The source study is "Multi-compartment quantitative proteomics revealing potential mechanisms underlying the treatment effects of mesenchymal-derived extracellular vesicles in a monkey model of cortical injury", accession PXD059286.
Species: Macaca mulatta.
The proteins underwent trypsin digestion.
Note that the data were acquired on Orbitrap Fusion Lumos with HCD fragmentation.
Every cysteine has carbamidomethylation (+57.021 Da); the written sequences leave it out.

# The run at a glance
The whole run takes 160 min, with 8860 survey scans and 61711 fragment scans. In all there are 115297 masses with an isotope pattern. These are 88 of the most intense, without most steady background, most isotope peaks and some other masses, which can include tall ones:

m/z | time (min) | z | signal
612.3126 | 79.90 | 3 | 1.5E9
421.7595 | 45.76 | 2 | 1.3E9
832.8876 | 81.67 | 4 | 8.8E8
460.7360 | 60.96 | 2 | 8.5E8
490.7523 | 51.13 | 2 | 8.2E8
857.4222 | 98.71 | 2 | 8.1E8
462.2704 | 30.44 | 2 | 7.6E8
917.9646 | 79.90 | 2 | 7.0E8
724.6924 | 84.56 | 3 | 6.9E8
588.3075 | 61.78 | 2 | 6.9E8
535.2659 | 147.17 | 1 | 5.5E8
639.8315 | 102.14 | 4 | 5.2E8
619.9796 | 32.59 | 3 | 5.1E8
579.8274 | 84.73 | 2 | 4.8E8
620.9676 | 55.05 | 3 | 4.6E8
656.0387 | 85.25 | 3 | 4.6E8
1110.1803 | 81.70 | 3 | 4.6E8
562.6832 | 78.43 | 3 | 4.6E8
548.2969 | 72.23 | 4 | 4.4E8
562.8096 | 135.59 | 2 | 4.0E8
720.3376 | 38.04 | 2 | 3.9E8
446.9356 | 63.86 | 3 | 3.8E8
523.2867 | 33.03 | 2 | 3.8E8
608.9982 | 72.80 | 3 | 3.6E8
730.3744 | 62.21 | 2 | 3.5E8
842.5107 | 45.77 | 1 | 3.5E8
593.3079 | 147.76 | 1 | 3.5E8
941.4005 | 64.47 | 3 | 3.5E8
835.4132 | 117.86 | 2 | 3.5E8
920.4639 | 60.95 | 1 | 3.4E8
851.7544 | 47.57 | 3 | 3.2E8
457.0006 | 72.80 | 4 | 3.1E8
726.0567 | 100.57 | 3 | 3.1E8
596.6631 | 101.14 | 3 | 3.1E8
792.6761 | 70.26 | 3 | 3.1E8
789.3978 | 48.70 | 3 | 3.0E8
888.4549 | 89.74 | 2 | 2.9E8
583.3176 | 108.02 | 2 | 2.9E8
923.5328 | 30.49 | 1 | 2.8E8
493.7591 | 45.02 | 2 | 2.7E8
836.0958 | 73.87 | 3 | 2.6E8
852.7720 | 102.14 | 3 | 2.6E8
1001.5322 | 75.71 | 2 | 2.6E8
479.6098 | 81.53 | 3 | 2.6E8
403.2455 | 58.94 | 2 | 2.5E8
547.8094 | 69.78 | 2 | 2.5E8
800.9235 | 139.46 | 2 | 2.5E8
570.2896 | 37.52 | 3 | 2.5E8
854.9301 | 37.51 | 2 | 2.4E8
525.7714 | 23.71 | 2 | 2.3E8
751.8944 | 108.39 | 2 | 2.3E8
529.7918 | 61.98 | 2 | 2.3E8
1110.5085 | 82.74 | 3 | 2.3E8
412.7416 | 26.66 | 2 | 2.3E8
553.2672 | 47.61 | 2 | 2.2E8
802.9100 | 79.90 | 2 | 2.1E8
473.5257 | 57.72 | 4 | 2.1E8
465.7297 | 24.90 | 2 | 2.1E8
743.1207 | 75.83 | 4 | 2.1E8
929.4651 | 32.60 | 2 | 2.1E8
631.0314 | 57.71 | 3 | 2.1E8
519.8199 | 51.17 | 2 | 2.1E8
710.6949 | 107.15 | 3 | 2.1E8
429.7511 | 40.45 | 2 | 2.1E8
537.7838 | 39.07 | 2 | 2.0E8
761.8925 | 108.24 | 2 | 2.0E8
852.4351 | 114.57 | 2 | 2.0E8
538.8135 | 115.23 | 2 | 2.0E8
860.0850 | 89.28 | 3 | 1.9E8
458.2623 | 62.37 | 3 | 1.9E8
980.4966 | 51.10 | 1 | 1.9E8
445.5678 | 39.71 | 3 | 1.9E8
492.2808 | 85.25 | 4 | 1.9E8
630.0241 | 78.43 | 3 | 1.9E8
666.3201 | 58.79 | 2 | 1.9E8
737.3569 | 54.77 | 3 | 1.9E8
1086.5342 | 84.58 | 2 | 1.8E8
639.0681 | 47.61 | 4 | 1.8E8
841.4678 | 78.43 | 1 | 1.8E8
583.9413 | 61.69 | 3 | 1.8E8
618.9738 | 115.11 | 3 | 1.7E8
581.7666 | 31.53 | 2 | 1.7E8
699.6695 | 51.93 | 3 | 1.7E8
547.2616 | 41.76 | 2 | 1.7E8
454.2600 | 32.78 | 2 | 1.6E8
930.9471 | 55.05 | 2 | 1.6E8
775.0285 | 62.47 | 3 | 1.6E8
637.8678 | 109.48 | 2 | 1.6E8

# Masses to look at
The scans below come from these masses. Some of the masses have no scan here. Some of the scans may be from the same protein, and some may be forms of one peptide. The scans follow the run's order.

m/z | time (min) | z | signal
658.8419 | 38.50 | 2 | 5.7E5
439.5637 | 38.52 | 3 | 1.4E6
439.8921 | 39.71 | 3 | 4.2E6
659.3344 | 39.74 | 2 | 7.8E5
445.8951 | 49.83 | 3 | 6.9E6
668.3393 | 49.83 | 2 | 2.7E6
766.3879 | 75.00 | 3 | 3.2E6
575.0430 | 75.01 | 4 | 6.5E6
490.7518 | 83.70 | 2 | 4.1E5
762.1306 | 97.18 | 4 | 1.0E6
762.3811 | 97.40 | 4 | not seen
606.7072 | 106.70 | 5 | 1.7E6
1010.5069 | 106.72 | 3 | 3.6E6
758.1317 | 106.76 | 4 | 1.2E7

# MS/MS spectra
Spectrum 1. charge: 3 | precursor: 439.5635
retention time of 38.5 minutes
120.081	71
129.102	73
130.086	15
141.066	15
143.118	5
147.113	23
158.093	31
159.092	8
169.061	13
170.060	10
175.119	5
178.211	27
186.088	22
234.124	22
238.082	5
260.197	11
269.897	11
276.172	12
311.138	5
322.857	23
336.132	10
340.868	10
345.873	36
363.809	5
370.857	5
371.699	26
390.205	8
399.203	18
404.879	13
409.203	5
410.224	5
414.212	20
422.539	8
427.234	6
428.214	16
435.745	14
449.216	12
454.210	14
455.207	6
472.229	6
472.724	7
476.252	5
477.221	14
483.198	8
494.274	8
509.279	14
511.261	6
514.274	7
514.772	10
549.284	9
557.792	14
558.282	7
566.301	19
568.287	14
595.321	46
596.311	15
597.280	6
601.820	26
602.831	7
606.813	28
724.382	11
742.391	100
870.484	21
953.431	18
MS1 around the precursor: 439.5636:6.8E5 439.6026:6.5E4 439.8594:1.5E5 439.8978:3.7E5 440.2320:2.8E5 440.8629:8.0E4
Ion assignments: 147.11 y1 +K, 260.20 y2 +L, 494.27 y4 +D(-18.01)H, 595.32 y5 +T, 742.39 y6 +F, 371.70 y6++, 870.48 y7 +K, 435.75 y7++, 509.28 y8++ +F, 566.30 y9++ +N, 601.82 y10++ +A, 186.09 b2 +NA, 129.10 y1-H2O, 130.09 y1-NH3, 724.38 y6-H2O, 427.23 y7-NH3++, 557.79 y9-NH3++, 169.06 b2-NH3, 158.09 a2, 276.17 FK internal, 336.13 TD(-18.01)H internal, 449.22 TD(-18.01)HL internal, 483.20 FTD(-18.01)H internal, 120.08 imm. F
Peptide: NANFKFTD(-18.01)HLK
Estimated confidence: fair
Alternatives: NANFKFT(-18.01)DHLK - speculative

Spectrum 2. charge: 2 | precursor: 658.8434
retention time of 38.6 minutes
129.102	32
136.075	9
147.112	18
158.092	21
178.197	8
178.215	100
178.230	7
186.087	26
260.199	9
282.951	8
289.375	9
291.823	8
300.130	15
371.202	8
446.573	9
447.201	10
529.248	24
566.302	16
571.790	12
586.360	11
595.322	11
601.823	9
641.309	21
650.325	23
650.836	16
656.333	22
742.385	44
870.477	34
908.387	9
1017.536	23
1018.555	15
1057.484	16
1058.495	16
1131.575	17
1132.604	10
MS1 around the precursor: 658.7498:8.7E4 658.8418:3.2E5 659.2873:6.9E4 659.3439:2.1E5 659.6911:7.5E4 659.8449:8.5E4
Ion assignments: 147.11 y1 +K, 260.20 y2 +L, 595.32 y5 +TD(-18.01)H, 742.39 y6 +F, 870.48 y7 +K, 1017.54 y8 +F, 1131.58 y9 +N, 566.30 y9++, 601.82 y10++ +A, 186.09 b2 +NA, 300.13 b3 +N, 447.20 b4 +F, 1057.48 b9, 529.25 b9++, 129.10 y1-H2O, 158.09 a2, 650.33 prec-NH3++, 1058.50 b9 13C
Peptide: NANFKFTD(-18.01)HLK
Estimated confidence: tentative
Alternatives: NANFKFT(-18.01)DHLK - speculative

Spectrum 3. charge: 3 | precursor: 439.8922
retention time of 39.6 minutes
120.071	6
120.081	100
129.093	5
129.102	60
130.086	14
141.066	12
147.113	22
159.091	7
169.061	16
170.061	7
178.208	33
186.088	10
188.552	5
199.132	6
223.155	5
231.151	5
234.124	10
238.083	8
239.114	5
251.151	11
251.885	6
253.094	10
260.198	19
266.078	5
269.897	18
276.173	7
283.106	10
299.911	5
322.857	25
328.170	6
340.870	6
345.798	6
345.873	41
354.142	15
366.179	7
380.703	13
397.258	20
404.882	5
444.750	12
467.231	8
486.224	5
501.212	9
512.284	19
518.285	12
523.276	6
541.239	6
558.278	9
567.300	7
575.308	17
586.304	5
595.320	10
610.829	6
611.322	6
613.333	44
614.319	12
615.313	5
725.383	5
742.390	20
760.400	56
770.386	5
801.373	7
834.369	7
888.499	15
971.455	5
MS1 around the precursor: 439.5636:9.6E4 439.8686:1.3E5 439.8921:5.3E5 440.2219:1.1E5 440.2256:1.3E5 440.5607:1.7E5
Ion assignments: 147.11 y1 +K, 260.20 y2 +L, 397.26 y3 +H, 199.13 y3++, 512.28 y4 +D, 613.33 y5 +T, 760.40 y6 +F, 380.70 y6++, 888.50 y7 +K, 444.75 y7++, 518.29 y8++ +F, 575.31 y9++ +N, 610.83 y10++ +A, 169.06 b2 +N(-17.03)A, 283.11 b3 +N, 558.28 b5 +FK, 129.10 y1-H2O, 130.09 y1-NH3, 595.32 y5-H2O, 742.39 y6-H2O, 266.08 b3-NH3, 541.24 b5-NH3, 141.07 a2, 186.09 AN internal, 223.16 HL-CO internal, 251.15 HL internal, 253.09 DH internal, 276.17 FK internal, 354.14 TDH internal, 366.18 DHL internal, 501.21 FTDH internal, 120.08 imm. F
Peptide: N(-17.03)ANFKFTDHLK
Estimated confidence: good
Alternatives: none

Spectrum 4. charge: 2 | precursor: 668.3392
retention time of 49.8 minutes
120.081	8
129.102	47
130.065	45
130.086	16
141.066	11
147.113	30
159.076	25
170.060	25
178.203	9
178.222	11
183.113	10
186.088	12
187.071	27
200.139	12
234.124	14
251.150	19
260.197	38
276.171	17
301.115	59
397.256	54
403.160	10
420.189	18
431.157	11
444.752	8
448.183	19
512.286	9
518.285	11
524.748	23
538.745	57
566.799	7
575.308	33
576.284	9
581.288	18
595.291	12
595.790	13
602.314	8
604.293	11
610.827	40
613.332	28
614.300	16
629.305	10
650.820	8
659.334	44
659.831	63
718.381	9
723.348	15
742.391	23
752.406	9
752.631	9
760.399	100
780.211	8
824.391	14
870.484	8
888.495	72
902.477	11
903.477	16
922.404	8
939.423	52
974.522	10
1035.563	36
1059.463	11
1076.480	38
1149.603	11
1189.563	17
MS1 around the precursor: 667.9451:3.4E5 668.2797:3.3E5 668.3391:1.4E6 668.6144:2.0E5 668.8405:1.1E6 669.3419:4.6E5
Against scan 3, the neutral mass is about 18.01 Da heavier. Recurring here: scan 3's y4, y5, y6, y7, y7++, y8++, y9++ and y10++. Moved by the same mass: that scan's b2 to 187.07, b3 to 301.12, b5 to 576.28.
Ion assignments: 147.11 y1 +K, 260.20 y2 +L, 397.26 y3 +H, 512.29 y4 +D, 613.33 y5 +T, 760.40 y6 +F, 888.50 y7 +K, 444.75 y7++, 1035.56 y8 +F, 518.29 y8++, 1149.60 y9 +N, 575.31 y9++, 610.83 y10++ +A, 187.07 b2 +N(+0.98)A, 301.12 b3 +N, 448.18 b4 +F, 576.28 b5 +K, 723.35 b6 +F, 824.39 b7 +T, 939.42 b8 +D, 1076.48 b9 +H, 538.75 b9++, 1189.56 b10 +L, 595.29 b10++, 129.10 y1-H2O, 130.09 y1-NH3, 742.39 y6-H2O, 870.48 y7-H2O, 566.80 y9-NH3++, 602.31 y10-NH3++, 431.16 b4-NH3, 922.40 b8-NH3, 1059.46 b9-NH3, 159.08 a2, 420.19 a4, 659.33 prec-H2O++, 659.83 prec-NH3++, 186.09 AN internal, 251.15 HL internal, 276.17 FK internal, 120.08 imm. F, 595.79 b10++ 13C
Peptide: N(+0.98)ANFKFTDHLK
Estimated confidence: firm
Alternatives: none

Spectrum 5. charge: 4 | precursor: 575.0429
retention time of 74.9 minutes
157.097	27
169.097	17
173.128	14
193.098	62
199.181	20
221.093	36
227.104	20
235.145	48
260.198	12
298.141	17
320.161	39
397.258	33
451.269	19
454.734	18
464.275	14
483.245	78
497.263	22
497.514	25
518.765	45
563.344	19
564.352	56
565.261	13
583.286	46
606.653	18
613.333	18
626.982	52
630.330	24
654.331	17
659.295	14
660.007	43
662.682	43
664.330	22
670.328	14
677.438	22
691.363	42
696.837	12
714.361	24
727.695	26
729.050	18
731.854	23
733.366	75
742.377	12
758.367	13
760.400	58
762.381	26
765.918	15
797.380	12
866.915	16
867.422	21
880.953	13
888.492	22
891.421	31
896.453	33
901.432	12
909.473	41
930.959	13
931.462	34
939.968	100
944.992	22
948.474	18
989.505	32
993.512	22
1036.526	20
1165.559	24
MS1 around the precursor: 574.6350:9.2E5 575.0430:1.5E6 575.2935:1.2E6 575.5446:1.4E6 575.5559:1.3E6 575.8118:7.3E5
Against scan 4, this peptide measures about 961.48 Da heavier. Recurring here: scan 4's y2, y3, y5, y6 and y7.
Ion assignments: 260.20 y2 +LK, 397.26 y3 +H, 613.33 y5 +TD, 760.40 y6 +F, 888.49 y7 +K, 896.45 y15++, 939.97 y16++ +S, 626.98 y16+++, 989.51 y17++ +V, 660.01 y17+++, 714.36 y18+++ +Y, 733.37 y19+++ +G, 157.10 b2 +VG, 320.16 b3 +Y, 930.96 y16-H2O++, 931.46 y16-NH3++
Peptide: VGYVSGWGRN(+0.98)ANFKFTDHLK
Estimated confidence: tentative
Alternatives: VGYVSGWGRNAN(+0.98)FKFTDHLK - tentative

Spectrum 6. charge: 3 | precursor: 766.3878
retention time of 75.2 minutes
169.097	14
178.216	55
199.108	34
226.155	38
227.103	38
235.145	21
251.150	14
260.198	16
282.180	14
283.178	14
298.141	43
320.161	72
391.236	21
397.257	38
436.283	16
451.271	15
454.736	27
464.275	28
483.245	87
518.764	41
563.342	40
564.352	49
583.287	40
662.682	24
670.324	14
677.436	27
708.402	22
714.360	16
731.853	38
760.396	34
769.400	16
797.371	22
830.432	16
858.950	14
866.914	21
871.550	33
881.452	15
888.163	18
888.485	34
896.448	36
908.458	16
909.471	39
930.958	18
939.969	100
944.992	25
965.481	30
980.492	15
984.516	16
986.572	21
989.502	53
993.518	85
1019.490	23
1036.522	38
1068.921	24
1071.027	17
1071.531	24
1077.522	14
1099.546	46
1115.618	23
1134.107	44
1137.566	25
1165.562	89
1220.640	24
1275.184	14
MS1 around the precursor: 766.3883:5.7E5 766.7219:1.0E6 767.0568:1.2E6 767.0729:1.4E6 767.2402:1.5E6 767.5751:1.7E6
Compared with scan 4, this peptide measures about 961.48 Da heavier. Shared peaks include that scan's y2, y3, y6 and y7. Moved by the same mass, divided by the ion's charge: that scan's b9++ to 1019.49 (b18++ here).
Ion assignments: 260.20 y2 +LK, 397.26 y3 +H, 760.40 y6 +FTD, 888.49 y7 +K, 1220.64 y10 +ANF, 896.45 y15++, 939.97 y16++ +S, 989.50 y17++ +V, 1071.03 y18++ +Y, 714.36 y18+++, 1099.55 y19++ +G, 320.16 b3 +VGY, 1077.52 b10, 1019.49 b18++, 858.95 y14-H2O++, 930.96 y16-H2O++, 980.49 y17-H2O++, 1071.53 y18++ 13C
Peptide: VGYVSGWGRN(+0.98)ANFKFTDHLK
Estimated confidence: good
Alternatives: VGYVSGWGRNAN(+0.98)FKFTDHLK - speculative

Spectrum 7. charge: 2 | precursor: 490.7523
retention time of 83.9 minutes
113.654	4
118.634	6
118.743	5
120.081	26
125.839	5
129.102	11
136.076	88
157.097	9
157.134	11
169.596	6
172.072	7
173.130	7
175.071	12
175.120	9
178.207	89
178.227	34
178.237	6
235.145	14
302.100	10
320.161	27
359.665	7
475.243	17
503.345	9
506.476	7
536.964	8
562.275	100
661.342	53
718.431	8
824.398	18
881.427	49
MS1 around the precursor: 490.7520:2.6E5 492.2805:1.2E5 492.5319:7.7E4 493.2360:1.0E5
Ion assignments: 175.12 y1 +R, 475.24 y4 +GWG, 562.28 y5 +S, 661.34 y6 +V, 881.43 y8 +GY, 157.10 b2 +VG, 320.16 b3 +Y, 129.10 a2, 136.08 imm. Y
Peptide: VGYVSGWGR
Estimated confidence: firm
Alternatives: none

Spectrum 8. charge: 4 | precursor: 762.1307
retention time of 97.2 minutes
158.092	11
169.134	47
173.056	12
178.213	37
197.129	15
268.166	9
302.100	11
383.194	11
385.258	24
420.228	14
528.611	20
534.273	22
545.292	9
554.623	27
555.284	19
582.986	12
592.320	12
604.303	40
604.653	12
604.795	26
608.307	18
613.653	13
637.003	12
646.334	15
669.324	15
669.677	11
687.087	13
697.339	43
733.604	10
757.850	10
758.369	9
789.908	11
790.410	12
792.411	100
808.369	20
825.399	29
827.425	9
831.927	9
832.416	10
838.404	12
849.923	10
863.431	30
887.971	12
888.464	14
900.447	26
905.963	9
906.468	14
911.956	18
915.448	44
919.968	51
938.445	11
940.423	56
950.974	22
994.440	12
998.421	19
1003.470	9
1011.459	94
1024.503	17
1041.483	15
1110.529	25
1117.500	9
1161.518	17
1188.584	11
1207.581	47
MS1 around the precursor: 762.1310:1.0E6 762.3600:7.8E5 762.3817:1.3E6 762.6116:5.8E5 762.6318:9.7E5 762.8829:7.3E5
Ion assignments: 420.23 y3 +CIK, 534.27 y4 +N, 697.34 y5 +Y, 825.40 y6 +Q, 940.42 y7 +D, 1011.46 y8 +A, 1110.53 y9 +V, 1207.58 y10 +P, 604.30 y10++, 938.45 b8, 1188.58 b10 +HL, 789.91 b13++ +KYV, 863.43 b14++ +M(+15.99), 919.97 b15++ +L, 613.65 b15+++, 808.37 y6-NH3, 994.44 y8-NH3, 158.09 a2, 268.17 PVA internal, 383.19 PVAD internal, 790.41 b13++ 13C
Peptide: NANFKFTDHLKYVM(+15.99)LPVADQYNCIK
Estimated confidence: firm
Alternatives: none

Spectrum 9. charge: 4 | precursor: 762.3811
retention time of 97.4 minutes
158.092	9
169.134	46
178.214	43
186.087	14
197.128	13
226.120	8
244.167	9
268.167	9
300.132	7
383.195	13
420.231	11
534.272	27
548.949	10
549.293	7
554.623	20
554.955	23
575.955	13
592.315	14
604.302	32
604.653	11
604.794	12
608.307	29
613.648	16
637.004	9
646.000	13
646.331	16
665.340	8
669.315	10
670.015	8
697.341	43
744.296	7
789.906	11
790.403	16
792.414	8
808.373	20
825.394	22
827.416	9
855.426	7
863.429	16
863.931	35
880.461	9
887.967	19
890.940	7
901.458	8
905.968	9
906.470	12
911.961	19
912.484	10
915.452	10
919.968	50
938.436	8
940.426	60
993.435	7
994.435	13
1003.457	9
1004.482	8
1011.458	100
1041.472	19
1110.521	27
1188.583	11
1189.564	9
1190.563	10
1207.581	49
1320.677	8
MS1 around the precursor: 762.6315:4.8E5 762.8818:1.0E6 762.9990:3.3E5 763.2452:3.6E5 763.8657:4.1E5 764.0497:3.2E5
Ion assignments: 420.23 y3 +CIK, 534.27 y4 +N, 697.34 y5 +Y, 825.39 y6 +Q, 940.43 y7 +D, 1011.46 y8 +A, 1110.52 y9 +V, 1207.58 y10 +P, 604.30 y10++, 1320.68 y11 +L, 186.09 b2 +NA, 300.13 b3 +N, 938.44 b8, 1188.58 b10 +HL, 789.91 b13++ +KYV, 863.43 b14++ +M(+15.99), 575.96 b14+++, 919.97 b15++ +L, 613.65 b15+++, 646.00 b16+++ +P, 808.37 y6-NH3, 994.44 y8-NH3, 1189.56 y10-H2O, 1190.56 y10-NH3, 158.09 a2, 169.13 PV-CO internal, 197.13 PV internal, 268.17 PVA internal, 383.20 PVAD internal, 646.33 b16+++ 13C, 790.40 b13++ 13C, 863.93 b14++ 13C
Peptide: NANFKFTDHLKYVM(+15.99)LPVADQYNCIK selected as M+1
Estimated confidence: firm
Alternatives: none

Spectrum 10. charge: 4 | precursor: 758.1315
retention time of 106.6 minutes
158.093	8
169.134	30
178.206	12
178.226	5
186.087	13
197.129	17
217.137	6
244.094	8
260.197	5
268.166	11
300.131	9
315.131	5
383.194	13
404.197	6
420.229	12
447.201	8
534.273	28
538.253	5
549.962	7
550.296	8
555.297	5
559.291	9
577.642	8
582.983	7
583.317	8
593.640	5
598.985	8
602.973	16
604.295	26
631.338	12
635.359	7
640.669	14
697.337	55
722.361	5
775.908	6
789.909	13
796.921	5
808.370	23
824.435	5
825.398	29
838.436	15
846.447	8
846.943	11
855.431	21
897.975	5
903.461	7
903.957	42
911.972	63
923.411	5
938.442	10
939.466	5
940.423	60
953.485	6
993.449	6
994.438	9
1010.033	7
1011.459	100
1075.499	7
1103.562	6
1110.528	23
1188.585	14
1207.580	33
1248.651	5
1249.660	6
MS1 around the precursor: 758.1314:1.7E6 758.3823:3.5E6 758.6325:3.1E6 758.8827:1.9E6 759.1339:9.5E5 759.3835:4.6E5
Relative to scan 8, this peptide measures about 16.00 Da lighter. The peaks in common include that scan's y4, y5, y6, y7, y8, y9, y10 and y10++. Moved by the same mass, divided by the ion's charge: that scan's b14++ to 855.43, b15++ to 911.97.
Ion assignments: 260.20 y2 +IK, 420.23 y3 +C, 534.27 y4 +N, 697.34 y5 +Y, 825.40 y6 +Q, 940.42 y7 +D, 1011.46 y8 +A, 1110.53 y9 +V, 1207.58 y10 +P, 604.30 y10++, 186.09 b2 +NA, 300.13 b3 +N, 447.20 b4 +F, 722.36 b6 +KF, 938.44 b8 +TD, 1075.50 b9 +H, 538.25 b9++, 1188.59 b10 +L, 789.91 b13++ +KYV, 855.43 b14++ +M, 911.97 b15++ +L, 640.67 b16+++ +P, 1010.03 b17++ +V, 808.37 y6-NH3, 993.45 y8-H2O, 994.44 y8-NH3, 903.46 b15-NH3++, 158.09 a2, 169.13 PV-CO internal, 197.13 PV internal, 244.09 DQ internal, 268.17 PVA internal, 315.13 ADQ internal, 383.19 PVAD internal
Peptide: NANFKFTDHLKYVMLPVADQYNCIK
Estimated confidence: firm
Alternatives: none

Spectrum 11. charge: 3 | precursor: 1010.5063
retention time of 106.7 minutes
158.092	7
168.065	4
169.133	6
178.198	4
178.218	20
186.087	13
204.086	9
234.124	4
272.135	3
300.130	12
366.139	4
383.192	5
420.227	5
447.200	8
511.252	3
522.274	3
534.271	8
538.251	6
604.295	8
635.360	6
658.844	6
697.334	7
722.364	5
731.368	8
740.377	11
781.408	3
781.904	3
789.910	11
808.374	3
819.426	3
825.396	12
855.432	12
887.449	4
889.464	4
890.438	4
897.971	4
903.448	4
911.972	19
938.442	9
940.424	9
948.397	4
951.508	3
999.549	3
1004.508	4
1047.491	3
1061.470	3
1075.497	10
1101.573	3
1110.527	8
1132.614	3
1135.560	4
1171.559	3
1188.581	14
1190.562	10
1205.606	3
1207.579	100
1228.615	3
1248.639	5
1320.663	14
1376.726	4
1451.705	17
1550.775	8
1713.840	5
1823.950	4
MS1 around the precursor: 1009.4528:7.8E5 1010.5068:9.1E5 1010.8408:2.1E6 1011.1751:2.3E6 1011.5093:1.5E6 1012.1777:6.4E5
Same neutral mass as scan 10, at another charge and at about the same time. Shared peaks include that scan's y3, y4, y5, y6, y7, y9, y10 and y10++.
Ion assignments: 420.23 y3 +CIK, 534.27 y4 +N, 697.33 y5 +Y, 825.40 y6 +Q, 940.42 y7 +D, 1110.53 y9 +VA, 1207.58 y10 +P, 604.30 y10++, 1320.66 y11 +L, 1451.71 y12 +M, 1550.78 y13 +V, 1713.84 y14 +Y, 186.09 b2 +NA, 300.13 b3 +N, 447.20 b4 +F, 722.36 b6 +KF, 938.44 b8 +TD, 1075.50 b9 +H, 538.25 b9++, 1188.58 b10 +L, 658.84 b11++ +K, 740.38 b12++ +Y, 789.91 b13++ +V, 855.43 b14++ +M, 911.97 b15++ +L, 1248.64 b21++, 808.37 y6-NH3, 1190.56 y10-NH3, 1171.56 b10-NH3, 731.37 b12-H2O++, 903.45 b15-NH3++, 158.09 a2, 272.14 a3, 1004.51 prec-H2O+++, 383.19 PVAD internal, 511.25 PVADQ internal, 522.27 KYVM internal
Peptide: NANFKFTDHLKYVMLPVADQYNCIK
Estimated confidence: firm
Alternatives: none

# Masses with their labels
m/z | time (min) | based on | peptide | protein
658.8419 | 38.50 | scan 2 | NANFKFTD(-18.01)HLK (site uncertain) | Haptoglobin (H9Z8D4)
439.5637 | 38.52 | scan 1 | NANFKFTD(-18.01)HLK (site uncertain) | Haptoglobin (H9Z8D4)
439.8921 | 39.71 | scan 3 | N(-17.03)ANFKFTDHLK | Haptoglobin (H9Z8D4)
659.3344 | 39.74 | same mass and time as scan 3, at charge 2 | N(-17.03)ANFKFTDHLK | Haptoglobin (H9Z8D4)
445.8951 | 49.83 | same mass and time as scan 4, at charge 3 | N(+0.98)ANFKFTDHLK | Haptoglobin (H9Z8D4)
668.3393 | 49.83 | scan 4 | N(+0.98)ANFKFTDHLK | Haptoglobin (H9Z8D4)
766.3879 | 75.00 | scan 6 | VGYVSGWGRN(+0.98)ANFKFTDHLK (site uncertain) | Haptoglobin (H9Z8D4)
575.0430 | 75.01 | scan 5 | VGYVSGWGRN(+0.98)ANFKFTDHLK (site uncertain) | Haptoglobin (H9Z8D4)
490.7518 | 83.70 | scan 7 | VGYVSGWGR | Haptoglobin (H9Z8D4)
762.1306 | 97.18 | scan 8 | NANFKFTDHLKYVM(+15.99)LPVADQYNCIK | Haptoglobin (H9Z8D4)
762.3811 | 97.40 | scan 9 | NANFKFTDHLKYVM(+15.99)LPVADQYNCIK selected as M+1 | Haptoglobin (H9Z8D4)
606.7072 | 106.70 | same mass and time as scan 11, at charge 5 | NANFKFTDHLKYVMLPVADQYNCIK | Haptoglobin (H9Z8D4)
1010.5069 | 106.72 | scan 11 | NANFKFTDHLKYVMLPVADQYNCIK | Haptoglobin (H9Z8D4)
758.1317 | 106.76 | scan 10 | NANFKFTDHLKYVMLPVADQYNCIK | Haptoglobin (H9Z8D4)

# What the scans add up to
- Scans 1, 2, 3, 4, 5, 6, 7, 8, 9, 10 and 11: 4 peptides of Haptoglobin (HP, H9Z8D4). These scans cover residues 219-252 of its 347 residues.